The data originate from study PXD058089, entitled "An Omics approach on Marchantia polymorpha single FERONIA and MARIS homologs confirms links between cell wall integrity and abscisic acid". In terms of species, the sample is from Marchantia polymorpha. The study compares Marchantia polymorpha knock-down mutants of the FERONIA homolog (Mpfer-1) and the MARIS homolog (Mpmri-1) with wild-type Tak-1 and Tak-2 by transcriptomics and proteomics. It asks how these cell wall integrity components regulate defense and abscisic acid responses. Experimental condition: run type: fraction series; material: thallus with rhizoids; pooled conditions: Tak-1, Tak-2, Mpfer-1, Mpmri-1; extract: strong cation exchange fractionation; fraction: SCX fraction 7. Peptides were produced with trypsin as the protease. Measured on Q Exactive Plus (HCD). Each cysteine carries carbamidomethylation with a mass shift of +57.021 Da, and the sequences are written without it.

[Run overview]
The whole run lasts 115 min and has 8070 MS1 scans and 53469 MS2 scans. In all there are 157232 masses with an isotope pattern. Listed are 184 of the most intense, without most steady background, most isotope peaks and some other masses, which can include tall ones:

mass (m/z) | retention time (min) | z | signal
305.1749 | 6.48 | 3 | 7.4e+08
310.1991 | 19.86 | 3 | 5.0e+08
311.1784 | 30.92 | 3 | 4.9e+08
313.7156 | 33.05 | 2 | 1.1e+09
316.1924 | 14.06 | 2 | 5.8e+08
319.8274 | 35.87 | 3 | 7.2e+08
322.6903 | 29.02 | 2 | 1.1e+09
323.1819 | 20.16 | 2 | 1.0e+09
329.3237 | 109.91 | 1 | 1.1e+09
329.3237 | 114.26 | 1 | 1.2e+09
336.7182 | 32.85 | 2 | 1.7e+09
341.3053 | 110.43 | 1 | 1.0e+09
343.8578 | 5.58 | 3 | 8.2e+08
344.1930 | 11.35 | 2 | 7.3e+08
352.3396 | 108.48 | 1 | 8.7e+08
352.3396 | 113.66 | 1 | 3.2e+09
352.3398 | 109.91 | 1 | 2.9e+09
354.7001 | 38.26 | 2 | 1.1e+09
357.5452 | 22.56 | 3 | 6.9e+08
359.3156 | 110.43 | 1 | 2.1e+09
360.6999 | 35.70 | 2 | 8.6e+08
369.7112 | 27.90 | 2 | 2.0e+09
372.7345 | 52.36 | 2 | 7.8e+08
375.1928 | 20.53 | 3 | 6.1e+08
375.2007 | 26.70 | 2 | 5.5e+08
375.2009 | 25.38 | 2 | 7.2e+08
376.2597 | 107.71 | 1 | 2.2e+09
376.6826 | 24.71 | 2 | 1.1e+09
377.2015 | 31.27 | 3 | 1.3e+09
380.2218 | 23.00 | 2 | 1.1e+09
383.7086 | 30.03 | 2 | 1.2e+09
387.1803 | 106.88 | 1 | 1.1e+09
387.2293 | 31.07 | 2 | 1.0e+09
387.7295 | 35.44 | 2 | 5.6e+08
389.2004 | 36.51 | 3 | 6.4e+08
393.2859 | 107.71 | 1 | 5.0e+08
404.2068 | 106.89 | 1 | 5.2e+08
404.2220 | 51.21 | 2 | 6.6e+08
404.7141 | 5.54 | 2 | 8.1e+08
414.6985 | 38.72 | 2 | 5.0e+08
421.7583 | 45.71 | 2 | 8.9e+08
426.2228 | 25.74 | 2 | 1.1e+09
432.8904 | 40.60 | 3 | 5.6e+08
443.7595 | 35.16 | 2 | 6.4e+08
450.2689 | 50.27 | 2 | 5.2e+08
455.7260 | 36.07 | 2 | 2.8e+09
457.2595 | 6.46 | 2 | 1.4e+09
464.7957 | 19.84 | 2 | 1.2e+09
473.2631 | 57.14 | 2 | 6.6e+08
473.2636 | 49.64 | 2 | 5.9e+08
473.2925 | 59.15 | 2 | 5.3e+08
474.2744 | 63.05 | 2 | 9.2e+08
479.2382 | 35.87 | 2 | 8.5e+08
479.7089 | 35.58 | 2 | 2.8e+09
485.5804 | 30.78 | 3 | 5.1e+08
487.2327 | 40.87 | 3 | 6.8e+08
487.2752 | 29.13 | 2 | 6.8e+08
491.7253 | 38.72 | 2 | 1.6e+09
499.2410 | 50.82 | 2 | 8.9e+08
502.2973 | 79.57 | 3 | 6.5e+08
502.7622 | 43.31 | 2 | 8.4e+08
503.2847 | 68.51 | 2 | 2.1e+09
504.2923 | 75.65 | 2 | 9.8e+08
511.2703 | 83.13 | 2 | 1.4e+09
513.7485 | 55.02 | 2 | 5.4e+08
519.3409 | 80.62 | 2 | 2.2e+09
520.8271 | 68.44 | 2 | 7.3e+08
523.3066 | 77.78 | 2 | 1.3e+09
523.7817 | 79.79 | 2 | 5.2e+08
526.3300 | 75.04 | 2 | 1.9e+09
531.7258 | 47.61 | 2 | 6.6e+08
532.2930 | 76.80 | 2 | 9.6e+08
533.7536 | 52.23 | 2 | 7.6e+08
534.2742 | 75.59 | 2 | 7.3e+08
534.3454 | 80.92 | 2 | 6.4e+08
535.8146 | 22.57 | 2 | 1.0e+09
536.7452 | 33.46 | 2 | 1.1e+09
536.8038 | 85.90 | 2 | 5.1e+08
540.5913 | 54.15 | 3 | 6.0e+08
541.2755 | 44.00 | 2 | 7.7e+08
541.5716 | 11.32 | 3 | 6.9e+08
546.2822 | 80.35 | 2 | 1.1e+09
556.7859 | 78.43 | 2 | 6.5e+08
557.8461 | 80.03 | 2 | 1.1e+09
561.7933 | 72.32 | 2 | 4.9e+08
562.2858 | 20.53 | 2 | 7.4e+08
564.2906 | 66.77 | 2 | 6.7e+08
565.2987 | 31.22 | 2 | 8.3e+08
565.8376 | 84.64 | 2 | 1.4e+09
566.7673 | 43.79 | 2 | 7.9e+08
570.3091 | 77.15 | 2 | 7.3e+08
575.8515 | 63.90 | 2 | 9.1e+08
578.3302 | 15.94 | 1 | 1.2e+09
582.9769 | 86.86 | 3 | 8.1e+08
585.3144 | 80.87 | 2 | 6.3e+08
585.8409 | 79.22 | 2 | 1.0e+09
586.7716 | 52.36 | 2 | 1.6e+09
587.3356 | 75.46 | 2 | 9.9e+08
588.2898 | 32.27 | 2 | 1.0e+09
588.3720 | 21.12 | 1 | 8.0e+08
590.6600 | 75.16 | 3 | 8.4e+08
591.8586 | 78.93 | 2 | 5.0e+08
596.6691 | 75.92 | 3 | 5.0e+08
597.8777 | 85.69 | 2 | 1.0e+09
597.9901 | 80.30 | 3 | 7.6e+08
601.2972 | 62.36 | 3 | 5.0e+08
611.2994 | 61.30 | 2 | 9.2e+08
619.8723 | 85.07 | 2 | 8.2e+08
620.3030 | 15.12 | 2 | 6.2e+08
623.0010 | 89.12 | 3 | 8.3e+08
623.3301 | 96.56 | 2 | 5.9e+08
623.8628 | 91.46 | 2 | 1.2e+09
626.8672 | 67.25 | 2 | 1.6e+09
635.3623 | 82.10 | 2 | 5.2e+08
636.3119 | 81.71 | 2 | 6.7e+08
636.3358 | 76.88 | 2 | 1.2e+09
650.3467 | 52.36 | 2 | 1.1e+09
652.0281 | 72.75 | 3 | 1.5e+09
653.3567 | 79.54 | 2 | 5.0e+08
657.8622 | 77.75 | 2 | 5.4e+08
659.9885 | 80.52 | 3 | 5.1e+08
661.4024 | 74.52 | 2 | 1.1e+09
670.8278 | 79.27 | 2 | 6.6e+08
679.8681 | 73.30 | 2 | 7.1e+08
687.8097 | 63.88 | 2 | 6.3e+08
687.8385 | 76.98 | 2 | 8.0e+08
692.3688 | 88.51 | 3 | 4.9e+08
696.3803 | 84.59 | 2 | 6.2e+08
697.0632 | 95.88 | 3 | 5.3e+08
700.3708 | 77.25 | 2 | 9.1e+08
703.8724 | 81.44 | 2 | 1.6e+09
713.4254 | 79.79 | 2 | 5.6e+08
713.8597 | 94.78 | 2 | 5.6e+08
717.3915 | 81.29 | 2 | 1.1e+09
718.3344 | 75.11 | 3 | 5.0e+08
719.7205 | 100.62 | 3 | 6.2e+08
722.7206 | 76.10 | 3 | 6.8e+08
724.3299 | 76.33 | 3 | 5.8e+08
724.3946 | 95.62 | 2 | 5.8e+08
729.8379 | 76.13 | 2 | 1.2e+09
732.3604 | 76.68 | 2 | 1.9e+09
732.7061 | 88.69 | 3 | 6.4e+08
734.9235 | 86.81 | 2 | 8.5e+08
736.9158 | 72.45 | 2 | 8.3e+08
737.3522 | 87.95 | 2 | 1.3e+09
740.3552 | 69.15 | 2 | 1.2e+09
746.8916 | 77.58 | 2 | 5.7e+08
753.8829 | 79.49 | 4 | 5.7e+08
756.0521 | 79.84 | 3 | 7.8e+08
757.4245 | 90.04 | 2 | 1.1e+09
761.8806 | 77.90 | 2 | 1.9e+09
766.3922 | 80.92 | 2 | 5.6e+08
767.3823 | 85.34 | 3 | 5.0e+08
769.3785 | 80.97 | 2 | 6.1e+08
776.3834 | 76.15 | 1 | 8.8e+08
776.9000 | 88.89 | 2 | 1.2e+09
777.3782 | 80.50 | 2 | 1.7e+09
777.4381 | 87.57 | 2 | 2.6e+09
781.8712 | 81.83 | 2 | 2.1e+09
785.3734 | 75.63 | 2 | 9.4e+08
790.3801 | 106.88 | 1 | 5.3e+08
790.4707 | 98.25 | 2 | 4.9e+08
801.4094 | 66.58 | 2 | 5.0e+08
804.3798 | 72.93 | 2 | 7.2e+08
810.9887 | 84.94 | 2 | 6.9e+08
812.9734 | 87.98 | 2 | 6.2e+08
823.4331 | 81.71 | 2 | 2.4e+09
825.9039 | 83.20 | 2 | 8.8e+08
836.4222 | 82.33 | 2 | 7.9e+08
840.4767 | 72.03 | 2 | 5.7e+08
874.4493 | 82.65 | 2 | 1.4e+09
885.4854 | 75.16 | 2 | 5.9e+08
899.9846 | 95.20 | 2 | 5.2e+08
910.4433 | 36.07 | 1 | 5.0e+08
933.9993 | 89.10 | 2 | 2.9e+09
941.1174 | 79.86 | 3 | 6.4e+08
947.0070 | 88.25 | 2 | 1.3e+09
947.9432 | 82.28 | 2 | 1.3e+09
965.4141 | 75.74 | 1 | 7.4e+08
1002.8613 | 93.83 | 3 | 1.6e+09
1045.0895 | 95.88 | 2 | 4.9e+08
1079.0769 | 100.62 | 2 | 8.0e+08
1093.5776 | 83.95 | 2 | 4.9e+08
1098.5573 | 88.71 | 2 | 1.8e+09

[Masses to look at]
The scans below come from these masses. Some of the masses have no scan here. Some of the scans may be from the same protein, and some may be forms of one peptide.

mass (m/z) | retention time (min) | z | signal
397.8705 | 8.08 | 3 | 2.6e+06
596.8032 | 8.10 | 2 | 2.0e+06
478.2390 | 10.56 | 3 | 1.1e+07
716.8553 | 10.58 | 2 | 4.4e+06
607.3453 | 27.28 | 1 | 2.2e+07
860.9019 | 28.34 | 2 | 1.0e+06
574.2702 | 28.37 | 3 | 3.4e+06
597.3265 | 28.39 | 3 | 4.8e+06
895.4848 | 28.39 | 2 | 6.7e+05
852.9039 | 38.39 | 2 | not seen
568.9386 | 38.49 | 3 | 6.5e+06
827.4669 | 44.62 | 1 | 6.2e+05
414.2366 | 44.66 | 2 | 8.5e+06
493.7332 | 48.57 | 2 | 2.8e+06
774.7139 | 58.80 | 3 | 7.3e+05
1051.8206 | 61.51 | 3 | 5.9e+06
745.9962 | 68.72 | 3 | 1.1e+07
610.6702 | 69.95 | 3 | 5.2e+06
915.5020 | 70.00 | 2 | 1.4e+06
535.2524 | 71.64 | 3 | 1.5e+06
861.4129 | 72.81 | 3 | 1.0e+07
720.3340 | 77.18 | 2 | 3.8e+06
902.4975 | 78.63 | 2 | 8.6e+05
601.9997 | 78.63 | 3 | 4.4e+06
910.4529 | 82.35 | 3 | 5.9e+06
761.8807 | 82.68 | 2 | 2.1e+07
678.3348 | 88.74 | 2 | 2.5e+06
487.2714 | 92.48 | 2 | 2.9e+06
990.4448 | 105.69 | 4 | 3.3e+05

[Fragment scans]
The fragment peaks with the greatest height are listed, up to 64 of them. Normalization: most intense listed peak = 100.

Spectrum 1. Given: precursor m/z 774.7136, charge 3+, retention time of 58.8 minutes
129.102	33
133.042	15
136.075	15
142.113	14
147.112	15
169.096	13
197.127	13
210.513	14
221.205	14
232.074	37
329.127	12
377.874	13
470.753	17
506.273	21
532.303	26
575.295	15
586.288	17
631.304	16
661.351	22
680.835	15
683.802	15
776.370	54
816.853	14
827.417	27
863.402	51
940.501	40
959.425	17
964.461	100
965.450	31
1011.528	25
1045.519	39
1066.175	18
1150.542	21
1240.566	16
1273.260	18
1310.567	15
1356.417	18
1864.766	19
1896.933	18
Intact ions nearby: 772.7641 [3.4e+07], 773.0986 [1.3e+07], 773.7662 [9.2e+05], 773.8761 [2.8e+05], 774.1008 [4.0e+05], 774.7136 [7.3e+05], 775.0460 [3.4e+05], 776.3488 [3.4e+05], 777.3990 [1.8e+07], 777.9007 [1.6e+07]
Assignments: 147.112 -> y1, 532.303 -> y5, 661.351 -> y6, 776.370 -> y7, 863.402 -> y8, 964.461 -> y9, 1150.542 -> y11, 1310.567 -> y12, 1045.519 -> y20++, 232.074 -> b2, 631.304 -> b6, 827.417 -> b8, 940.501 -> b9, 470.753 -> b9++, 1011.528 -> b10, 506.273 -> b10++, 586.288 -> b11++, 129.102 -> y1-H2O, 1240.566 -> b12-H2O, 197.127 -> int PV, 133.042 -> imm C(cam)
Hits:
* ACGVSRPVIACSVTSN[+0.9840]EGSQLK isolated at M+1, probability 0.90
Protein: Ribosomal protein eL8/eL30/eS12/Gadd45 domain-containing protein (AXG93_2035s1750, A0A176VR40)

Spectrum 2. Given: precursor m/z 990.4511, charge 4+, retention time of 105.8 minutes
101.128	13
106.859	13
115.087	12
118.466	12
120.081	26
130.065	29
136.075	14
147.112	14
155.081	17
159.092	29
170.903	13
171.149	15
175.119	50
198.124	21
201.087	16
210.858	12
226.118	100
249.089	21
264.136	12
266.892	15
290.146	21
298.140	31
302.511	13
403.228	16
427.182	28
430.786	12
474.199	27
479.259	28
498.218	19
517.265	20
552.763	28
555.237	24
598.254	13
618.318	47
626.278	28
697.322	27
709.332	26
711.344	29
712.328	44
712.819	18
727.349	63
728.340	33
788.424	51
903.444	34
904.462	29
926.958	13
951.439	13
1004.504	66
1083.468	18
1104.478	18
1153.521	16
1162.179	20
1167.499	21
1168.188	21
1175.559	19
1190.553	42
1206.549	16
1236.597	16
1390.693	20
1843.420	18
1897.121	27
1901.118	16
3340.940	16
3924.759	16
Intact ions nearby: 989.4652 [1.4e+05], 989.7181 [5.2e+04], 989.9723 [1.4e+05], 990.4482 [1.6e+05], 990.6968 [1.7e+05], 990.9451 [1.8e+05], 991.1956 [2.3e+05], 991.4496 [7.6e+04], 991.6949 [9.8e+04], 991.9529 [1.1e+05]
Assignments: no assignments
Hits: no peptide assigned

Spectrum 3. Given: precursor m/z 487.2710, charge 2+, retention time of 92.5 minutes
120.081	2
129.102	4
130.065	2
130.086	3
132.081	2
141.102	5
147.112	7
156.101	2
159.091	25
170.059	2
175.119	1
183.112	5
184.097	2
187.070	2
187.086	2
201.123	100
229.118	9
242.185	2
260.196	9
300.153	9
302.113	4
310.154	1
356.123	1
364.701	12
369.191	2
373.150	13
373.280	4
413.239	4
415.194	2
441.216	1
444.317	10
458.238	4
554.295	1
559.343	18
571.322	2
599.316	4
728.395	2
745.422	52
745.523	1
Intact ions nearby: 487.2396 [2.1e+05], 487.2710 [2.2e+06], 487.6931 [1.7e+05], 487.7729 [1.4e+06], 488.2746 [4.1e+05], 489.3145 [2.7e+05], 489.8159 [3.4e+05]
Assignments: 147.112 -> y1, 260.196 -> y2, 373.280 -> y3, 444.317 -> y4, 559.343 -> y5, 745.422 -> y6, 229.118 -> b2, 415.194 -> b3, 129.102 -> y1-H2O, 130.086 -> y1-NH3, 242.185 -> y2-H2O, 728.395 -> y6-NH3, 364.701 -> y6-NH3++, 201.123 -> a2, 187.070 -> int DA, 300.153 -> int DAL, 302.113 -> int WD, 373.150 -> int WDA, 413.239 -> int DALL, 159.091 -> imm W
Hits:
* DLWDALLK, probability 0.99
Protein: Uncharacterized protein (AXG93_4805s1070, A0A176VI45)

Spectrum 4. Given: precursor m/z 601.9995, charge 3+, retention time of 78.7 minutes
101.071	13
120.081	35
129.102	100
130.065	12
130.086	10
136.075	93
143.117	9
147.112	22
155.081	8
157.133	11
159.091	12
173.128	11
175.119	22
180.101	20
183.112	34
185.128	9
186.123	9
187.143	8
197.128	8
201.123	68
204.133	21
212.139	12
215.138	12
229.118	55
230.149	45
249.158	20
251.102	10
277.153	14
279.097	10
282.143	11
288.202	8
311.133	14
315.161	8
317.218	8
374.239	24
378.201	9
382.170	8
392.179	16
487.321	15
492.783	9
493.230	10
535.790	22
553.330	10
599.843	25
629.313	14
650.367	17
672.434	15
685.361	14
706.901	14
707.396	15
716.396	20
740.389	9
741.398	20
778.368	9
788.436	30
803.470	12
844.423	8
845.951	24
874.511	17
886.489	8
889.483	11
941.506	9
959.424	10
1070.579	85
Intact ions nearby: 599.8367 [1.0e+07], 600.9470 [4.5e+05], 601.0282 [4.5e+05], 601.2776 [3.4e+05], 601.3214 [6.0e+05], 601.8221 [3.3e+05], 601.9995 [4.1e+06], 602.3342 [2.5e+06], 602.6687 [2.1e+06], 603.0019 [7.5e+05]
Assignments: 147.112 -> y1, 204.133 -> y2, 317.218 -> y3, 374.239 -> y4, 487.321 -> y5, 716.396 -> y7, 886.489 -> y9, 1070.579 -> y11, 535.790 -> y11++, 599.843 -> y12++, 650.367 -> y13++, 706.901 -> y14++, 788.436 -> y15++, 845.951 -> y16++, 229.118 -> b2, 392.179 -> b3, 129.102 -> y1-H2O, 130.086 -> y1-NH3, 186.123 -> y2-H2O, 201.123 -> a2, 187.143 -> int LT-CO, 197.128 -> int LT-H2O, 212.139 -> int TK-H2O, 215.138 -> int LT, 230.149 -> int TK, 249.158 -> int YL-CO, 251.102 -> int DY-CO, 277.153 -> int YL, 279.097 -> int DY, 378.201 -> int YLT, 493.230 -> int DYLT, 136.075 -> imm Y, 707.396 -> y14++ 13C
Hits:
* LDYLTKPSGLNDIGLGK, probability 0.99
Protein: DUF1995 domain-containing protein (AXG93_3457s1450, A0A176VZG5)

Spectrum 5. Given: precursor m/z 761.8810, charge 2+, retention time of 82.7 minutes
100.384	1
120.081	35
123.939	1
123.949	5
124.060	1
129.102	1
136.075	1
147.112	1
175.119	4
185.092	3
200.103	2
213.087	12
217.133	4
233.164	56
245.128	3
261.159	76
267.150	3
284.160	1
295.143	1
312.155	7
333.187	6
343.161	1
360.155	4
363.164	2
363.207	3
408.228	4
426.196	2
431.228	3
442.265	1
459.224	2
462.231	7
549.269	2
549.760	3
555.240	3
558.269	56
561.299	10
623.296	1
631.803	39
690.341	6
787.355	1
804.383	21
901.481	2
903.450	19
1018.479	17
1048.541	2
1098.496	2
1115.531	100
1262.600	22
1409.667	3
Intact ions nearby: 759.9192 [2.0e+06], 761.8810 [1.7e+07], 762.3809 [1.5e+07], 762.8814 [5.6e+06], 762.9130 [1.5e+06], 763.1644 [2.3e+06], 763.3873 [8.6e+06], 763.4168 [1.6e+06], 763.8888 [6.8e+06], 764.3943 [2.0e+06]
Assignments: 175.119 -> y1, 333.187 -> y3, 462.231 -> y4, 561.299 -> y5, 690.341 -> y6, 804.383 -> y7, 903.450 -> y8, 1018.479 -> y9, 1115.531 -> y10, 558.269 -> y10++, 1262.600 -> y11, 631.803 -> y11++, 1409.667 -> y12, 261.159 -> b2, 408.228 -> b3, 787.355 -> y7-NH3, 1098.496 -> y10-NH3, 549.269 -> y10-H2O++, 549.760 -> y10-NH3++, 623.296 -> y11-NH3++, 233.164 -> a2, 185.092 -> int PD-CO, 213.087 -> int PD, 217.133 -> int FP-CO, 245.128 -> int FP, 267.150 -> int FF-CO, 295.143 -> int FF, 312.155 -> int PDV, 343.161 -> int VNE, 360.155 -> int FPD, 426.196 -> int PDVN, 459.224 -> int FPDV, 555.240 -> int PDVNE, 120.081 -> imm F
Hits:
* IFFPDVNEVESAR, probability 0.99
Protein: DUF1995 domain-containing protein (AXG93_3457s1450, A0A176VZG5)
Probably co-isolated: AQYIFPFNTPPTK [z=2] - 147.112 -> y1, 200.103 -> b2, 363.164 -> b3, 442.265 -> y4, 901.481 -> y8, 1048.541 -> y9

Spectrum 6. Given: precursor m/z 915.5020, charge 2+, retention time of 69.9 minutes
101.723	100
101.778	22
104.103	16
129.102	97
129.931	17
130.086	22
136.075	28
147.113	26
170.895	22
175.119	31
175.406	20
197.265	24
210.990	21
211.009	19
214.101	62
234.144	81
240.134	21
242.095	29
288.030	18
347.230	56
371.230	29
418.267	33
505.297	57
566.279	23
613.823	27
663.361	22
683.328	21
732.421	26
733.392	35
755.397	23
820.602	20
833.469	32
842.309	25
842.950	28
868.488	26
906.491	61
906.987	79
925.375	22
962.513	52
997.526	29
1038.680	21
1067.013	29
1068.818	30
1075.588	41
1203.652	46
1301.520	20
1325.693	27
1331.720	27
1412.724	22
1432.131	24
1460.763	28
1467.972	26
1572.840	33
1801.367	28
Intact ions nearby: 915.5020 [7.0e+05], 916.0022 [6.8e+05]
Assignments: 147.113 -> y1, 234.144 -> y2, 347.230 -> y3, 418.267 -> y4, 505.297 -> y5, 732.421 -> y7, 833.469 -> y8, 962.513 -> y9, 1075.588 -> y10, 1203.652 -> y11, 1331.720 -> y12, 1572.840 -> y14, 371.230 -> b3, 755.397 -> b6, 868.488 -> b7, 997.526 -> b8, 613.823 -> b10++, 1325.693 -> b11, 663.361 -> b11++, 1412.724 -> b12, 129.102 -> y1-H2O, 130.086 -> y1-NH3, 842.950 -> y15-NH3++, 240.134 -> b2-H2O, 733.392 -> b13-H2O++, 906.491 -> prec-H2O++, 906.987 -> prec-NH3++
Hits:
* KELQQQLETQVSALSK, probability 0.99
Protein: Prefoldin subunit 6 (Mp_3g06090, A0AAF6AXX0)

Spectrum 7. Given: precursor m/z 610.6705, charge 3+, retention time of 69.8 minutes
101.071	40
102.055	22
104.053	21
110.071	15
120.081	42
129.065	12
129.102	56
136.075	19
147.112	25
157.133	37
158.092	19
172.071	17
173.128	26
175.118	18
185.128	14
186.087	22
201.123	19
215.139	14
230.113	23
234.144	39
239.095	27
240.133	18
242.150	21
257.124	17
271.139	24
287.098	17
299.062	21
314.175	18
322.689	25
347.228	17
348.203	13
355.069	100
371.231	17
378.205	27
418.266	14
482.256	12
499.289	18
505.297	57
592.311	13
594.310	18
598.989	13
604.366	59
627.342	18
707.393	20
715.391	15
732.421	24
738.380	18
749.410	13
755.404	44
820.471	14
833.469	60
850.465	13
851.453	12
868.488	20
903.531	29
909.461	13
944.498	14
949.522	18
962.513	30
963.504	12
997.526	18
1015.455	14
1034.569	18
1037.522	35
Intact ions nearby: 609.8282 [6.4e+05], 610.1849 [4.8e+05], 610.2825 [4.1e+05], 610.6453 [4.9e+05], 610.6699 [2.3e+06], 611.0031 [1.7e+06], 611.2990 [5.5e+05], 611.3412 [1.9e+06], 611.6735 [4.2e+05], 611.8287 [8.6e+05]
Same neutral mass as scan 6, at another charge and at about the same time. Recurring here: scan 6's y1, y2, y3, y4, y5, y7, y8 and y9.
Assignments: 147.112 -> y1, 234.144 -> y2, 347.228 -> y3, 418.266 -> y4, 505.297 -> y5, 604.366 -> y6, 732.421 -> y7, 833.469 -> y8, 962.513 -> y9, 851.453 -> y15++, 371.231 -> b3, 499.289 -> b4, 627.342 -> b5, 314.175 -> b5++, 755.404 -> b6, 378.205 -> b6++, 868.488 -> b7, 997.526 -> b8, 129.102 -> y1-H2O, 201.123 -> y4-NH3++, 715.391 -> y7-NH3, 944.498 -> y9-H2O, 240.133 -> b2-H2O, 482.256 -> b4-NH3, 738.380 -> b6-NH3, 157.133 -> int AL-CO, 185.128 -> int AL, 230.113 -> int TQ, 242.150 -> int LQ, 257.124 -> int QQ, 101.071 -> imm Q, 102.055 -> imm E
Hits:
* KELQQQLETQVSALSK, probability 0.99
Protein: Prefoldin subunit 6 (Mp_3g06090, A0AAF6AXX0)

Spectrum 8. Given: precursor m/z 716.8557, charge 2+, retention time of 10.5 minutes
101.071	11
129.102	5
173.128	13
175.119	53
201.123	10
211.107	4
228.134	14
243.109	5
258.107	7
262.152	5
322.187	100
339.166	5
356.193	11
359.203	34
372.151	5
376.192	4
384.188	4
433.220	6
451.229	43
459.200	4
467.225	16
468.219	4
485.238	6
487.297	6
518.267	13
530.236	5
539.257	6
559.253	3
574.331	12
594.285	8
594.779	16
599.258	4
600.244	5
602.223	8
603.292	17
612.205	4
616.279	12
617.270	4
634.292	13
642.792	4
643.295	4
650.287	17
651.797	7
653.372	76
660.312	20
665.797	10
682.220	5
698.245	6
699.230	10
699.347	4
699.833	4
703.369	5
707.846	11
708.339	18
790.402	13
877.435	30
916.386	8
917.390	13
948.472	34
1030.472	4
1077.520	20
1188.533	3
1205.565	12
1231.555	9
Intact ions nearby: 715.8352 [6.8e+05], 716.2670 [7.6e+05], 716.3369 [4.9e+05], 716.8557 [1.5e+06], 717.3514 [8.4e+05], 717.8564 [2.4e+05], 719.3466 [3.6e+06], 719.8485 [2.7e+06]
Assignments: 175.119 -> y1, 262.152 -> y2, 359.203 -> y3, 487.297 -> y4, 574.331 -> y5, 703.369 -> y6, 790.402 -> y7, 877.435 -> y8, 948.472 -> y9, 1077.520 -> y10, 539.257 -> y10++, 1205.565 -> y11, 603.292 -> y11++, 660.312 -> y12++, 228.134 -> b2, 356.193 -> b3, 485.238 -> b4, 643.295 -> b6, 1188.533 -> y11-NH3, 594.285 -> y11-H2O++, 594.779 -> y11-NH3++, 651.797 -> y12-NH3++, 211.107 -> b2-NH3, 339.166 -> b3-NH3, 467.225 -> b4-H2O, 707.846 -> prec-H2O++, 708.339 -> prec-NH3++, 243.109 -> int NQ, 258.107 -> int QE, 372.151 -> int NQE, 101.071 -> imm Q
Hits:
* LNQEASSESKPSR, probability 0.99
Protein: Saccharopine dehydrogenase NADP binding domain-containing protein (AXG93_745s1010, A0A176VQW4)

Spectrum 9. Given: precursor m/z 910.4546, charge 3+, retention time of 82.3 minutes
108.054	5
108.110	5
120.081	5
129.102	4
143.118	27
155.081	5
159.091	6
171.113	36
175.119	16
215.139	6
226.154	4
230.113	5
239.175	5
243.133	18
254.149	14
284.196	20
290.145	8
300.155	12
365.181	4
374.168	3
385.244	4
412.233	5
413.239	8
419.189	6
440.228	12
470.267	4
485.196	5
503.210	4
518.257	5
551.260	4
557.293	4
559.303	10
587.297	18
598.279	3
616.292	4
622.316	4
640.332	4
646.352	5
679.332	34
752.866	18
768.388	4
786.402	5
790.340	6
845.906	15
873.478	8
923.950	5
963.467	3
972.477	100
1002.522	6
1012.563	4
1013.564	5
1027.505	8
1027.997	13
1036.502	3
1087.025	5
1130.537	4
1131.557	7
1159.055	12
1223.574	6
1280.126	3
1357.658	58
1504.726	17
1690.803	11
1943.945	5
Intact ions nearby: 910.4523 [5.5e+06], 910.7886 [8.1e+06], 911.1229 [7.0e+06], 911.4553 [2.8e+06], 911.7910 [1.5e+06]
Assignments: 175.119 -> y1, 290.145 -> y2, 419.189 -> y3, 518.257 -> y4, 646.352 -> y5, 873.478 -> y8, 1002.522 -> y9, 1131.557 -> y10, 1357.658 -> y12, 679.332 -> y12++, 1504.726 -> y13, 752.866 -> y13++, 1690.803 -> y14, 845.906 -> y14++, 923.950 -> y16++, 1943.945 -> y17, 972.477 -> y17++, 1036.502 -> y18++, 1087.025 -> y19++, 1130.537 -> y20++, 1159.055 -> y21++, 1223.574 -> y22++, 1280.126 -> y23++, 171.113 -> b2, 284.196 -> b3, 413.239 -> b4, 557.293 -> b6, 786.402 -> b8, 963.467 -> y17-H2O++, 1027.505 -> y18-H2O++, 1027.997 -> y18-NH3++, 640.332 -> b7-H2O, 768.388 -> b8-H2O, 143.118 -> a2, 385.244 -> a4, 155.081 -> int PG, 215.139 -> int LE-CO, 230.113 -> int TQ, 243.133 -> int LE, 254.149 -> int PGV, 300.155 -> int LEG, 374.168 -> int FPE, 440.228 -> int PGVW, 503.210 -> int FPEE, 587.297 -> int PGVWF, 120.081 -> imm F, 159.091 -> imm W
Hits:
* AVLEGSTQPGVWFPEEEGGIKVEDR, probability 0.99
Protein: Saccharopine dehydrogenase NADP binding domain-containing protein (AXG93_745s1010, A0A176VQW4)

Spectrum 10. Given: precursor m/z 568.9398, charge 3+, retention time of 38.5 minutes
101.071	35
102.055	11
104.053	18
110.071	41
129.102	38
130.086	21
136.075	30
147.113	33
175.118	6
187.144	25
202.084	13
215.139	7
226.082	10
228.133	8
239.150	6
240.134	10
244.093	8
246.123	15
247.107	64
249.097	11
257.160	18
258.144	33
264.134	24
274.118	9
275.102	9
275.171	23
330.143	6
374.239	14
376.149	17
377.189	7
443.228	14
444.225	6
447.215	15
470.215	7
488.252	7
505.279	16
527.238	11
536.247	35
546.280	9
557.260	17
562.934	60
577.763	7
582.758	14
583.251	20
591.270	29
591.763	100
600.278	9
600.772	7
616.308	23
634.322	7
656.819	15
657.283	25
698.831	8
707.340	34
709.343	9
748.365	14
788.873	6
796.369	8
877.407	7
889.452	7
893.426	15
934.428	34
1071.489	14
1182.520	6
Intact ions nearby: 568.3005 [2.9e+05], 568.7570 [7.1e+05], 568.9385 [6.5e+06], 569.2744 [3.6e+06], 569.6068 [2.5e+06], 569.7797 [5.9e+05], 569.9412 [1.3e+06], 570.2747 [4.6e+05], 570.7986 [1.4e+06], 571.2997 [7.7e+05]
Assignments: 147.113 -> y1, 275.171 -> y2, 374.239 -> y3, 505.279 -> y4, 748.365 -> y6, 877.407 -> y7, 934.428 -> y8, 600.278 -> y10++, 656.819 -> y11++, 707.340 -> y12++, 788.873 -> y13++, 634.322 -> b5, 1071.489 -> b9, 536.247 -> b9++, 600.772 -> b10++, 129.102 -> y1-H2O, 130.086 -> y1-NH3, 257.160 -> y2-H2O, 258.144 -> y2-NH3, 591.270 -> y10-H2O++, 698.831 -> y12-NH3++, 274.118 -> b2-H2O, 275.102 -> b2-NH3, 376.149 -> b3-NH3, 488.252 -> b4-H2O, 616.308 -> b5-H2O, 377.189 -> b6-H2O++, 470.215 -> b8-H2O++, 527.238 -> b9-H2O++, 1182.520 -> b10-H2O, 591.763 -> b10-H2O++, 657.283 -> b11-H2O++, 101.071 -> a1, 264.134 -> a2, 562.934 -> prec-H2O+++, 187.144 -> int TI-CO, 215.139 -> int TI, 228.133 -> int VQ, 102.055 -> imm E, 104.053 -> imm M, 110.071 -> imm H, 136.075 -> imm Y
Hits:
* QYTIQHGENEMVQK, probability 0.99
Protein: Prefoldin subunit 6 (Mp_3g06090, A0AAF6AXX0)
Probably co-isolated: ENPSYWQGR [z=2] - 175.118 -> y1, 244.093 -> b2, 546.280 -> y4, 709.343 -> y5, 796.369 -> y6, 893.426 -> y7

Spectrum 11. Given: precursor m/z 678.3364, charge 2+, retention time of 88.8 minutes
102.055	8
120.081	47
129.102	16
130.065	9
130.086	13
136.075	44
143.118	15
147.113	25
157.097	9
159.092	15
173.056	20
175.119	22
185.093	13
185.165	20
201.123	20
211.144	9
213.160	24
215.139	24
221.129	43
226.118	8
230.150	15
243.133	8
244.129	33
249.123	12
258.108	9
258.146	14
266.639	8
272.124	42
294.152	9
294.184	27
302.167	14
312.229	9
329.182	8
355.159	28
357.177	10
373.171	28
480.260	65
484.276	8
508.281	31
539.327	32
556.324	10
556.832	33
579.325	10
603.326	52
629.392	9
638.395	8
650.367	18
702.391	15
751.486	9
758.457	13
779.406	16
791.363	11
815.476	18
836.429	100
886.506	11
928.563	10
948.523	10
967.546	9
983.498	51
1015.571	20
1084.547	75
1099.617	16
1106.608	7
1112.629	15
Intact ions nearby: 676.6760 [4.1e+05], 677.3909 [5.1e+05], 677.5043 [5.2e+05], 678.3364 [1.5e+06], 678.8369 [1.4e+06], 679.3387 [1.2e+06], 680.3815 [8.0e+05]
Assignments: no assignments
Hits: no peptide assigned

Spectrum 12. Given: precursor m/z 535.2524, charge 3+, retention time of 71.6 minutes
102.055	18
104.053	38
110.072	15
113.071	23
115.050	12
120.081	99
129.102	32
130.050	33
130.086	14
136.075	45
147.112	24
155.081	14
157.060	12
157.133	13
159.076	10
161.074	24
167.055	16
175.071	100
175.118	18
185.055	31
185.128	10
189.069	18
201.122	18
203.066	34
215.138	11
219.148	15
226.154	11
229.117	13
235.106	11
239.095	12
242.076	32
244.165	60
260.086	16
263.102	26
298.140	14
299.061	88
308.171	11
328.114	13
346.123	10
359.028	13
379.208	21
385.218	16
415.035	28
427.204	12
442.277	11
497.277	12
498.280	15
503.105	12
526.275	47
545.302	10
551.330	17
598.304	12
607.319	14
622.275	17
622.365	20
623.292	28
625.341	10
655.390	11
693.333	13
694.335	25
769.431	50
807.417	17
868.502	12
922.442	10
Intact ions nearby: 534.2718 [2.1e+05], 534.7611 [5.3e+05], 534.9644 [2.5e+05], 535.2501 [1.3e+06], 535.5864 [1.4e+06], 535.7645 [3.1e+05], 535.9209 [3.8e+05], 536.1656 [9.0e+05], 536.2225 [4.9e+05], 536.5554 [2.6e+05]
Assignments: 147.112 -> y1, 244.165 -> y2, 551.330 -> y5, 622.365 -> y6, 769.431 -> y7, 385.218 -> y7++, 868.502 -> y8, 607.319 -> y11++, 203.066 -> b2, 260.086 -> b3, 129.102 -> y1-H2O, 130.086 -> y1-NH3, 226.154 -> y2-H2O, 598.304 -> y11-H2O++, 185.055 -> b2-H2O, 242.076 -> b3-H2O, 175.071 -> a2, 161.074 -> int GM-CO, 189.069 -> int GM, 201.122 -> int TV, 308.171 -> int AHV, 328.114 -> int EDT-H2O, 346.123 -> int EDT, 379.208 -> int AAHV, 102.055 -> imm E, 104.053 -> imm M, 110.072 -> imm H, 120.081 -> imm F
Hits:
* DSGMEDTVFAAHVPK, probability 0.99
Protein: Uncharacterized protein (AXG93_3255s1090, A0A176VQ49)

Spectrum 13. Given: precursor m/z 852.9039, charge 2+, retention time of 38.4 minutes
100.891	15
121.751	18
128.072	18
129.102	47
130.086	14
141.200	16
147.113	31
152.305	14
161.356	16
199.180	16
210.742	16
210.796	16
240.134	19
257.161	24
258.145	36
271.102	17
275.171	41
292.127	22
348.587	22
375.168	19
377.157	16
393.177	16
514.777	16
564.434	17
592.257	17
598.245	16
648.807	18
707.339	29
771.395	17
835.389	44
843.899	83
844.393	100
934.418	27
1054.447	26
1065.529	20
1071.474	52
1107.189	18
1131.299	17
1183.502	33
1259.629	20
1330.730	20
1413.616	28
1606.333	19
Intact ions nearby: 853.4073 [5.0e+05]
The same neutral mass as scan 10, in a different charge state and at about the same time. The peaks in common include that scan's b9, y1, y2, y8 and y12++.
Assignments: 147.113 -> y1, 275.171 -> y2, 934.418 -> y8, 707.339 -> y12++, 292.127 -> b2, 393.177 -> b3, 1071.474 -> b9, 129.102 -> y1-H2O, 130.086 -> y1-NH3, 257.161 -> y2-H2O, 258.145 -> y2-NH3, 375.168 -> b3-H2O, 1054.447 -> b9-NH3, 1183.502 -> b10-NH3, 592.257 -> b10-NH3++, 1413.616 -> b12-NH3, 843.899 -> prec-H2O++, 844.393 -> prec-NH3++
Hits:
* QYTIQHGENEMVQK, probability 0.90
Protein: Prefoldin subunit 6 (Mp_3g06090, A0AAF6AXX0)

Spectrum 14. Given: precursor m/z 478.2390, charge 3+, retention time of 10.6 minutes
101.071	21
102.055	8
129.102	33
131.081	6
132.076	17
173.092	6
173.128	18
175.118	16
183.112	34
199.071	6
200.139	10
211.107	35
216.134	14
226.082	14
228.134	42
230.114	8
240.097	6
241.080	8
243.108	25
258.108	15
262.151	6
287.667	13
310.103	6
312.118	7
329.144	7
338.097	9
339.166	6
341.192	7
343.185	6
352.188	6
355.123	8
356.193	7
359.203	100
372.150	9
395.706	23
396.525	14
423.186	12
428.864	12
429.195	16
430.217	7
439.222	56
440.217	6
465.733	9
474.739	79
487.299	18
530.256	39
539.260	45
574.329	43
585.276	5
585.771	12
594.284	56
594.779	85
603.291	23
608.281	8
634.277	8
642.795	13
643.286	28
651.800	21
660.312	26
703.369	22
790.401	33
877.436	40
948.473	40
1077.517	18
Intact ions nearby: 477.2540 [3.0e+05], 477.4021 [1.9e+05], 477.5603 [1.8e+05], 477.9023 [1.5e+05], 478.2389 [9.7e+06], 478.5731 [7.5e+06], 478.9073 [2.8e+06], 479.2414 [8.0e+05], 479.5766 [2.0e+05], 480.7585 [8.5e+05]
The same neutral mass as scan 8, in a different charge state and at about the same time. Recurring here: scan 8's y6, y7, y8, y9, y10, y10++, y11++ and y12++.
Assignments: 175.118 -> y1, 262.151 -> y2, 359.203 -> y3, 487.299 -> y4, 574.329 -> y5, 287.667 -> y5++, 703.369 -> y6, 352.188 -> y6++, 790.401 -> y7, 395.706 -> y7++, 877.436 -> y8, 439.222 -> y8++, 948.473 -> y9, 474.739 -> y9++, 1077.517 -> y10, 539.260 -> y10++, 603.291 -> y11++, 660.312 -> y12++, 228.134 -> b2, 356.193 -> b3, 341.192 -> y3-H2O, 343.185 -> y6-H2O++, 430.217 -> y8-H2O++, 465.733 -> y9-H2O++, 530.256 -> y10-H2O++, 594.284 -> y11-H2O++, 594.779 -> y11-NH3++, 651.800 -> y12-NH3++, 211.107 -> b2-NH3, 339.166 -> b3-NH3, 200.139 -> a2, 216.134 -> int SK, 230.114 -> int QE-CO, 240.097 -> int QE-H2O, 243.108 -> int NQ, 258.108 -> int QE, 329.144 -> int QEA, 372.150 -> int NQE, 101.071 -> imm Q, 102.055 -> imm E
Hits:
* LNQEASSESKPSR, probability 0.99
Protein: Saccharopine dehydrogenase NADP binding domain-containing protein (AXG93_745s1010, A0A176VQW4)

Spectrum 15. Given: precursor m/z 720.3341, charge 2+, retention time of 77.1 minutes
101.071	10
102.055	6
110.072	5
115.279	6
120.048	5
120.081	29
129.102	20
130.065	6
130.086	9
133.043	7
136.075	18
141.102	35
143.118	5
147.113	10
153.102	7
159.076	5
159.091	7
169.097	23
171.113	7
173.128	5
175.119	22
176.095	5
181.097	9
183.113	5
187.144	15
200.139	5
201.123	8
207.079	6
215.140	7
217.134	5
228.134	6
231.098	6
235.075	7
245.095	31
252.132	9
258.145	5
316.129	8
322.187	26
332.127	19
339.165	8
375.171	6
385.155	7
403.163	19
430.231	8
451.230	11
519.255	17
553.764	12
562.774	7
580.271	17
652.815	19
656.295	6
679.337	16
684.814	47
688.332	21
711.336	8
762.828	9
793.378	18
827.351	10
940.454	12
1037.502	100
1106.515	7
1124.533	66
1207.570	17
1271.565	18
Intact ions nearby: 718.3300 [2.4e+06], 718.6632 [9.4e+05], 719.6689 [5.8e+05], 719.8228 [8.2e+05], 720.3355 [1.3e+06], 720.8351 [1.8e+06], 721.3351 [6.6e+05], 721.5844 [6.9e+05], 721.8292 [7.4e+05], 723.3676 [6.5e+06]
Assignments: 175.119 -> y1, 322.187 -> y2, 451.230 -> y3, 580.271 -> y4, 679.337 -> y5, 793.378 -> y6, 940.454 -> y7, 1037.502 -> y8, 519.255 -> y8++, 1124.533 -> y9, 562.774 -> y9++, 1271.565 -> y10, 684.814 -> y11++, 169.097 -> b2, 316.129 -> b3, 403.163 -> b4, 1106.515 -> y9-H2O, 553.764 -> y9-H2O++, 1207.570 -> y10-CH4SO, 652.815 -> y11-CH4SO++, 252.132 -> b3-CH4SO, 339.165 -> b4-CH4SO, 385.155 -> b4-H2O, 141.102 -> a2, 375.171 -> a4, 688.332 -> prec-CH4SO++, 711.336 -> prec-H2O++, 207.079 -> int M[+15.9949]S-CO, 235.075 -> int M[+15.9949]S, 245.095 -> int PM[+15.9949], 332.127 -> int PM[+15.9949]S, 102.055 -> imm E, 120.081 -> imm F
Hits:
* APM[+15.9949]SPFNVEEFR, probability 0.99
Protein: Tyrosine decarboxylase (AXG93_4577s1120, A0A176W4Y0)

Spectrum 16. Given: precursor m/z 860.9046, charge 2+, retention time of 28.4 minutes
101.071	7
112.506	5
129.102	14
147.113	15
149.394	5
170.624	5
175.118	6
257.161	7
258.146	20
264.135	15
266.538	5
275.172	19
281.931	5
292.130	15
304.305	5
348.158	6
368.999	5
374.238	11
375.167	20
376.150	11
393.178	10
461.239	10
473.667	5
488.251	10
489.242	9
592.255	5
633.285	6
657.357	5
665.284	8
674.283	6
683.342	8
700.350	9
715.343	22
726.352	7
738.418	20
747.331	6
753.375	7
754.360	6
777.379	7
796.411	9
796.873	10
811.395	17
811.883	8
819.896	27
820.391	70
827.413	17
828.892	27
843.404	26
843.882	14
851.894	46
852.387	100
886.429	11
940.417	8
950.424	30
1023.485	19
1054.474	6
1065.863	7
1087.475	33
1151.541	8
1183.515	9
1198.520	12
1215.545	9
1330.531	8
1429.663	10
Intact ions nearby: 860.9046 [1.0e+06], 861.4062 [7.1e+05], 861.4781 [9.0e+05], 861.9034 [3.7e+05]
Compared with scan 10, the neutral mass is about 16.00 Da heavier. Shared peaks include scan 10's y1, y2 and y3. Moved by the same mass, divided by the ion's charge: scan 10's y8 to 950.424, y12++ to 715.343, y13++ to 796.873.
Assignments: 147.113 -> y1, 275.172 -> y2, 374.238 -> y3, 950.424 -> y8, 1087.475 -> y9, 1215.545 -> y10, 1429.663 -> y12, 715.343 -> y12++, 796.873 -> y13++, 292.130 -> b2, 393.178 -> b3, 674.283 -> b11++, 129.102 -> y1-H2O, 257.161 -> y2-H2O, 258.146 -> y2-NH3, 633.285 -> y5-NH3, 747.331 -> y6-NH3, 886.429 -> y8-CH4SO, 1023.485 -> y9-CH4SO, 1151.541 -> y10-CH4SO, 1198.520 -> y10-NH3, 683.342 -> y12-CH4SO++, 375.167 -> b3-H2O, 376.150 -> b3-NH3, 488.251 -> b4-H2O, 489.242 -> b4-NH3, 753.375 -> b6-H2O, 754.360 -> b6-NH3, 940.417 -> b8-NH3, 1054.474 -> b9-NH3, 1183.515 -> b10-NH3, 592.255 -> b10-NH3++, 1330.531 -> b11-NH3, 665.284 -> b11-H2O++, 101.071 -> a1, 264.135 -> a2, 851.894 -> prec-H2O++, 852.387 -> prec-NH3++
Hits:
* QYTIQHGENEM[+15.9949]VQK, probability 0.99
Protein: Prefoldin subunit 6 (Mp_3g06090, A0AAF6AXX0)

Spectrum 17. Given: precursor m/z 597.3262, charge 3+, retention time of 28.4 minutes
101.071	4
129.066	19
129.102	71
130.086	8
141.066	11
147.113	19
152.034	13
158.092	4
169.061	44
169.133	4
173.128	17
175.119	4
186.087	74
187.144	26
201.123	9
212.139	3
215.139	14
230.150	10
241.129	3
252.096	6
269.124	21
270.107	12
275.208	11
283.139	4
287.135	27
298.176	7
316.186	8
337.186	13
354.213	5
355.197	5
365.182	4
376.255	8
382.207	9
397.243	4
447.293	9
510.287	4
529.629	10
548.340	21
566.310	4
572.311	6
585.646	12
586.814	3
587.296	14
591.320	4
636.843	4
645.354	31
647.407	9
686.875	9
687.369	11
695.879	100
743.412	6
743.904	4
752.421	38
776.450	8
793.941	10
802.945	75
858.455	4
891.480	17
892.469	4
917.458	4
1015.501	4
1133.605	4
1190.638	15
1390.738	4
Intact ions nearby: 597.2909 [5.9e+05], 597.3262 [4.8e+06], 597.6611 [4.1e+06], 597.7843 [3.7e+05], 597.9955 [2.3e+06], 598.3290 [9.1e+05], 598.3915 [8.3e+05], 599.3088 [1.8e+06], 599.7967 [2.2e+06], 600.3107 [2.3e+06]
Assignments: 147.113 -> y1, 275.208 -> y2, 376.255 -> y3, 447.293 -> y4, 548.340 -> y5, 647.407 -> y6, 776.450 -> y7, 891.480 -> y8, 510.287 -> y9++, 1133.605 -> y10, 1190.638 -> y11, 645.354 -> y12++, 695.879 -> y13++, 752.421 -> y14++, 802.945 -> y15++, 186.087 -> b2, 287.135 -> b3, 129.102 -> y1-H2O, 130.086 -> y1-NH3, 586.814 -> y11-H2O++, 636.843 -> y12-NH3++, 686.875 -> y13-H2O++, 687.369 -> y13-NH3++, 743.412 -> y14-H2O++, 743.904 -> y14-NH3++, 793.941 -> y15-H2O++, 858.455 -> y16-NH3++, 169.061 -> b2-NH3, 269.124 -> b3-H2O, 270.107 -> b3-NH3, 382.207 -> b4-H2O, 158.092 -> a2, 591.320 -> prec-H2O+++, 173.128 -> int TV-CO, 187.144 -> int TI-CO, 201.123 -> int TV, 212.139 -> int TK-H2O, 215.139 -> int TI, 230.150 -> int TK, 298.176 -> int TIT-H2O, 316.186 -> int TIT, 101.071 -> imm Q
Hits:
* GQTITVGNKDEVTATKK, probability 0.99
Protein: Uncharacterized protein (MARPO_0018s0008, A0A2R6XFC9)

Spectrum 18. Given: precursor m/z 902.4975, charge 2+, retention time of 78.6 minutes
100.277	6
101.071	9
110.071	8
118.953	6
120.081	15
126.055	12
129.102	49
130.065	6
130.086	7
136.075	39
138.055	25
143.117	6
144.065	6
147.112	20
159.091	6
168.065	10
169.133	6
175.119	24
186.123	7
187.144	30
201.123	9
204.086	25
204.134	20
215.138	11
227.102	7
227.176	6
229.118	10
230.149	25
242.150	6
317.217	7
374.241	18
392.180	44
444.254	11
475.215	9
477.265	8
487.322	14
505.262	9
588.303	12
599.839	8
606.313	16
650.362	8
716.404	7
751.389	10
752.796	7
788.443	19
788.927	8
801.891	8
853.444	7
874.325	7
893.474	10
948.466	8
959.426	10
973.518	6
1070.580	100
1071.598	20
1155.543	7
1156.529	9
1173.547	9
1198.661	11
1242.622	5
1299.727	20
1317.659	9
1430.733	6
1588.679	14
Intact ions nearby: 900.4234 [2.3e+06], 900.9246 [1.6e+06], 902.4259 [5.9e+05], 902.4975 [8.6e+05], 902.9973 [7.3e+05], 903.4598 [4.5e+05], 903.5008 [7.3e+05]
Same neutral mass as scan 4, in a different charge state and at about the same time. Shared peaks include scan 4's y3, y4, y5, y7, y11, y12++, y13++ and y15++.
Assignments: 147.112 -> y1, 204.134 -> y2, 317.217 -> y3, 374.241 -> y4, 487.322 -> y5, 716.404 -> y7, 973.518 -> y10, 1070.580 -> y11, 1198.661 -> y12, 599.839 -> y12++, 1299.727 -> y13, 650.362 -> y13++, 788.443 -> y15++, 229.118 -> b2, 392.180 -> b3, 505.262 -> b4, 606.313 -> b5, 1317.659 -> b12, 1430.733 -> b13, 129.102 -> y1-H2O, 130.086 -> y1-NH3, 186.123 -> y2-H2O, 588.303 -> b5-H2O, 201.123 -> a2, 893.474 -> prec-H2O++, 187.144 -> int LT-CO, 215.138 -> int LT, 230.149 -> int TK, 136.075 -> imm Y
Hits:
* LDYLTKPSGLNDIGLGK, probability 0.99
Protein: DUF1995 domain-containing protein (AXG93_3457s1450, A0A176VZG5)

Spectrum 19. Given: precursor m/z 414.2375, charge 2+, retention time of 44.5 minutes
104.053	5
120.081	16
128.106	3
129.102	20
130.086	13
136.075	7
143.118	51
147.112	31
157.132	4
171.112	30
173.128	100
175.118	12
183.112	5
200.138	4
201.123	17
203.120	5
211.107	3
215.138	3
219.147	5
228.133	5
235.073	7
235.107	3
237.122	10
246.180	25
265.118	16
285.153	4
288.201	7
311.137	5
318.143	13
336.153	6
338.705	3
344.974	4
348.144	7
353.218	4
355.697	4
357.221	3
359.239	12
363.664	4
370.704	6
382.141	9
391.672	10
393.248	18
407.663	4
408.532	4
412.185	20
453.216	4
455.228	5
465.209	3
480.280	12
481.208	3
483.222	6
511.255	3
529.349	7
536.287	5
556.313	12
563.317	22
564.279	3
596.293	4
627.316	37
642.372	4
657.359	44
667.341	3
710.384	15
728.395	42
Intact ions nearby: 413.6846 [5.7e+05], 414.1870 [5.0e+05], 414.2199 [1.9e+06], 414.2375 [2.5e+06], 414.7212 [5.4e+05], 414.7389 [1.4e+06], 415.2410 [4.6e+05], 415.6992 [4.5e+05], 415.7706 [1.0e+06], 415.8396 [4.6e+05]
Assignments: 147.112 -> y1, 246.180 -> y2, 393.248 -> y3, 556.313 -> y4, 657.359 -> y5, 728.395 -> y6, 171.112 -> b2, 129.102 -> y1-H2O, 130.086 -> y1-NH3, 710.384 -> y6-H2O, 355.697 -> y6-H2O++, 564.279 -> b5-H2O, 143.118 -> a2, 318.143 -> int ATY-H2O, 336.153 -> int ATY, 412.185 -> int TYF, 483.222 -> int ATYF, 511.255 -> int TYFV, 120.081 -> imm F, 136.075 -> imm Y
Hits:
* VATYFVK, probability 0.99
Protein: Uncharacterized protein (AXG93_1962s1340, A0A176WDT2)

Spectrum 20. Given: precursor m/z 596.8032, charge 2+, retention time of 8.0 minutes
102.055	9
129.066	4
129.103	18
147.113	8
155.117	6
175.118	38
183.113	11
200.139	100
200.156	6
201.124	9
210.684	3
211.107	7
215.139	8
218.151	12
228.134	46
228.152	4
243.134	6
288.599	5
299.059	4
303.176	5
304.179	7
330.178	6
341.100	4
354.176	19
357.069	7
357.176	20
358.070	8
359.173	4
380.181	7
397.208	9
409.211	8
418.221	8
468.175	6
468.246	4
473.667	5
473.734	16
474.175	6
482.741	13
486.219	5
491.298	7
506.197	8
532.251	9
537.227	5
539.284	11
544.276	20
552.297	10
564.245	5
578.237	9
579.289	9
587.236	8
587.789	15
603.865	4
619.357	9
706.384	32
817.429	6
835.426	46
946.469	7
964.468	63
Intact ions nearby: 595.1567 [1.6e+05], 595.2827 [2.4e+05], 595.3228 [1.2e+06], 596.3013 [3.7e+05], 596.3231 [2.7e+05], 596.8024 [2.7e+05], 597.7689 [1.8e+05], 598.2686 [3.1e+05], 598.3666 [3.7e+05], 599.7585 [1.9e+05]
Assignments: 175.118 -> y1, 491.298 -> y4, 619.357 -> y5, 706.384 -> y6, 835.426 -> y7, 418.221 -> y7++, 964.468 -> y8, 482.741 -> y8++, 539.284 -> y9++, 228.134 -> b2, 357.176 -> b3, 486.219 -> b4, 817.429 -> y7-H2O, 409.211 -> y7-H2O++, 946.469 -> y8-H2O, 473.734 -> y8-H2O++, 211.107 -> b2-NH3, 200.139 -> a2, 587.789 -> prec-NH3++, 215.139 -> int LE-CO, 243.134 -> int LE, 102.055 -> imm E
Hits:
* NLEESQTSKR isolated at M+1, probability 0.99
Protein: Prefoldin subunit 6 (Mp_3g06090, A0AAF6AXX0)

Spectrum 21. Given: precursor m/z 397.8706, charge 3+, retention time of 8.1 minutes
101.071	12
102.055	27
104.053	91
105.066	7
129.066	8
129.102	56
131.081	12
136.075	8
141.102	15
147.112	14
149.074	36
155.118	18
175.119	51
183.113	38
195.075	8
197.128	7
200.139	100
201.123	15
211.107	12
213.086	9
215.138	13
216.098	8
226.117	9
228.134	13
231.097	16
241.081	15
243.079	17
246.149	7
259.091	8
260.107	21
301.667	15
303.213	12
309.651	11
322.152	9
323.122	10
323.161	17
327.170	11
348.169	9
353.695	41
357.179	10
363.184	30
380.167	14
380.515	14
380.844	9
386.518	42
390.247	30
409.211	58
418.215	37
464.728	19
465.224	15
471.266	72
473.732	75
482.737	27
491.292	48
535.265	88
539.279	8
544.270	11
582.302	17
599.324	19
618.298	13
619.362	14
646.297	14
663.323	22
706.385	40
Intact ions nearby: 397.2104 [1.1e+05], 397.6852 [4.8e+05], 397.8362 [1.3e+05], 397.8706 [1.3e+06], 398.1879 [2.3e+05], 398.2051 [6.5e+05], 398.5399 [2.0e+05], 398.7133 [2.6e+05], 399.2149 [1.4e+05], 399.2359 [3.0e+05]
Assignments: 175.119 -> y1, 303.213 -> y2, 390.247 -> y3, 491.292 -> y4, 246.149 -> y4++, 706.385 -> y6, 353.695 -> y6++, 418.215 -> y7++, 482.737 -> y8++, 539.279 -> y9++, 228.134 -> b2, 357.179 -> b3, 301.667 -> y5-NH3++, 409.211 -> y7-H2O++, 473.732 -> y8-H2O++, 211.107 -> b2-NH3, 200.139 -> a2, 101.071 -> imm Q, 102.055 -> imm E
Hits:
* NLEESQTSKR, probability 0.99
Protein: Prefoldin subunit 6 (Mp_3g06090, A0AAF6AXX0)

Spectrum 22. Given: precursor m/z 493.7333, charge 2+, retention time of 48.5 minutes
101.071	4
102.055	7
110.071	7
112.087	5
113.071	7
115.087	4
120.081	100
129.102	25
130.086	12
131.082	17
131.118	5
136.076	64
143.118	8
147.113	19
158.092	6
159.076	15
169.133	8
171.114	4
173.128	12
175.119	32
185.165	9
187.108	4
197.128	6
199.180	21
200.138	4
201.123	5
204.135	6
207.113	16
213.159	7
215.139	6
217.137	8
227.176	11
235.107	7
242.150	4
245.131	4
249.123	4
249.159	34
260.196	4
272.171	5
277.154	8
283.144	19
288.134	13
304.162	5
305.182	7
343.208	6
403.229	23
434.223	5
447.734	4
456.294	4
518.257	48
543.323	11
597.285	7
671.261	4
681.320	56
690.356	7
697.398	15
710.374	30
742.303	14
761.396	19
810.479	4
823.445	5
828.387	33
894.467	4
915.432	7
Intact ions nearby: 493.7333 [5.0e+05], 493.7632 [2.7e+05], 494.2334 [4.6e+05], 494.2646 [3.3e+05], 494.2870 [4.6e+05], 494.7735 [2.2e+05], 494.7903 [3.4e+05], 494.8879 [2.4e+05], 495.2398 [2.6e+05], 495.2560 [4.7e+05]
Assignments: 175.119 -> y1, 304.162 -> y2, 403.229 -> y3, 518.257 -> y4, 681.320 -> y5, 828.387 -> y6, 159.076 -> b2, 158.092 -> y1-NH3, 288.134 -> b3-H2O, 131.082 -> a2, 207.113 -> int SF-CO, 235.107 -> int SF, 102.055 -> imm E, 112.087 -> imm R-NH3, 120.081 -> imm F, 136.076 -> imm Y
Hits:
* ASFYDVER, probability 0.99
Protein: G-patch domain-containing protein (AXG93_3217s1270, A0A176VXN3)
Probably co-isolated: ILAM[+15.9949]SLAPR [z=2] - 227.176 -> b2, 272.171 -> y2, 343.208 -> y3, 456.294 -> y4, 543.323 -> y5, 690.356 -> y6, 761.396 -> y7

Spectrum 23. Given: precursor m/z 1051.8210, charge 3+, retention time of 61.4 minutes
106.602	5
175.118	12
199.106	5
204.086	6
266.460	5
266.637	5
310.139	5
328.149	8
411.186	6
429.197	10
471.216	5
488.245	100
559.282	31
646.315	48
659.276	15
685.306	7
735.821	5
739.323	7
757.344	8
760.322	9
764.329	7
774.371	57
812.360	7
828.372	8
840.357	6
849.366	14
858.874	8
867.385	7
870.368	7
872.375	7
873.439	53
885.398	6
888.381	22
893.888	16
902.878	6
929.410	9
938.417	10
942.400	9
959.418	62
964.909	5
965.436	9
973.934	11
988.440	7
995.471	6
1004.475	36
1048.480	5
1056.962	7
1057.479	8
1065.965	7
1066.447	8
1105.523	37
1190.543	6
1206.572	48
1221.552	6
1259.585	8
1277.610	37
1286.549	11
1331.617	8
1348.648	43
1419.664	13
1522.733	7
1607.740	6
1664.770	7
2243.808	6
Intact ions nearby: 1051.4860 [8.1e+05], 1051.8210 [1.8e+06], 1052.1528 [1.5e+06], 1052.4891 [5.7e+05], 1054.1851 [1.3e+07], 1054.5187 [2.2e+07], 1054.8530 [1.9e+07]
Assignments: no assignments
Hits: unidentified

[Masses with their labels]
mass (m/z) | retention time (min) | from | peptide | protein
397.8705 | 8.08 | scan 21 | NLEESQTSKR | Prefoldin subunit 6 (A0AAF6AXX0)
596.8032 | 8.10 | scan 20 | NLEESQTSKR isolated at M+1 | Prefoldin subunit 6 (A0AAF6AXX0)
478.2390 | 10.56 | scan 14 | LNQEASSESKPSR | Saccharopine dehydrogenase NADP binding domain-containing protein (A0A176VQW4)
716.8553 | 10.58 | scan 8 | LNQEASSESKPSR | Saccharopine dehydrogenase NADP binding domain-containing protein (A0A176VQW4)
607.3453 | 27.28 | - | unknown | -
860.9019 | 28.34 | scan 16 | QYTIQHGENEM[+15.9949]VQK | Prefoldin subunit 6 (A0AAF6AXX0)
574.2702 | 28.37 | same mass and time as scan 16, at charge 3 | QYTIQHGENEM[+15.9949]VQK | Prefoldin subunit 6 (A0AAF6AXX0)
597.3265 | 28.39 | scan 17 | GQTITVGNKDEVTATKK | Uncharacterized protein (A0A2R6XFC9)
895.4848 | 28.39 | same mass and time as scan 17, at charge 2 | GQTITVGNKDEVTATKK | Uncharacterized protein (A0A2R6XFC9)
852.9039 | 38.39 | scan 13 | QYTIQHGENEMVQK | Prefoldin subunit 6 (A0AAF6AXX0)
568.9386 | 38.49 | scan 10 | QYTIQHGENEMVQK | Prefoldin subunit 6 (A0AAF6AXX0)
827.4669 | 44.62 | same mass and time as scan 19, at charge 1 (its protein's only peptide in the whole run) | VATYFVK | Uncharacterized protein (A0A176WDT2) (rests on one peptide)
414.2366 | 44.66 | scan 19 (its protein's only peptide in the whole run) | VATYFVK | Uncharacterized protein (A0A176WDT2) (rests on one peptide)
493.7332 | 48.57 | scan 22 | ASFYDVER | G-patch domain-containing protein (A0A176VXN3)
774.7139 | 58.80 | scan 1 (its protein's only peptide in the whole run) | ACGVSRPVIACSVTSN[+0.9840]EGSQLK isolated at M+1 | Ribosomal protein eL8/eL30/eS12/Gadd45 domain-containing protein (A0A176VR40) (rests on one peptide)
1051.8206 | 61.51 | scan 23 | unknown | -
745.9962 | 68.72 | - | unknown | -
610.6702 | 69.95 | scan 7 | KELQQQLETQVSALSK | Prefoldin subunit 6 (A0AAF6AXX0)
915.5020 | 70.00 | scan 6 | KELQQQLETQVSALSK | Prefoldin subunit 6 (A0AAF6AXX0)
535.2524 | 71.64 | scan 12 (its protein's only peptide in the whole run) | DSGMEDTVFAAHVPK | Uncharacterized protein (A0A176VQ49) (rests on one peptide)
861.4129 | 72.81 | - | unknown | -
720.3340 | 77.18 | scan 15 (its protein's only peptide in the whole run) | APM[+15.9949]SPFNVEEFR | Tyrosine decarboxylase (A0A176W4Y0) (rests on one peptide)
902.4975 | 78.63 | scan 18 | LDYLTKPSGLNDIGLGK | DUF1995 domain-containing protein (A0A176VZG5)
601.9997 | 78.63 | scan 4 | LDYLTKPSGLNDIGLGK | DUF1995 domain-containing protein (A0A176VZG5)
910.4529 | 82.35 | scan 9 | AVLEGSTQPGVWFPEEEGGIKVEDR | Saccharopine dehydrogenase NADP binding domain-containing protein (A0A176VQW4)
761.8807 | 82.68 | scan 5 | IFFPDVNEVESAR | DUF1995 domain-containing protein (A0A176VZG5)
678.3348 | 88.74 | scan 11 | unknown | -
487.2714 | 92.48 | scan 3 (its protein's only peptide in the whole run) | DLWDALLK | Uncharacterized protein (A0A176VI45) (rests on one peptide)
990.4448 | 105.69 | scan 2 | unknown | -

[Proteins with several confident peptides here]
- Scans 4, 5 and 18: 2 peptides of DUF1995 domain-containing protein (AXG93_3457s1450, A0A176VZG5). These scans cover residues 191-203 and 214-230 of its 377 residues.
- Scans 6, 7, 10, 13, 16, 20 and 21: 3 peptides of Prefoldin subunit 6 (Mp_3g06090, A0AAF6AXX0). These scans cover residues 6-21, 35-48 and 99-108 of its 128 residues.
- Scans 8, 9 and 14: 2 peptides of Saccharopine dehydrogenase NADP binding domain-containing protein (AXG93_745s1010, A0A176VQW4). These scans cover residues 205-217 and 398-422 of its 459 residues.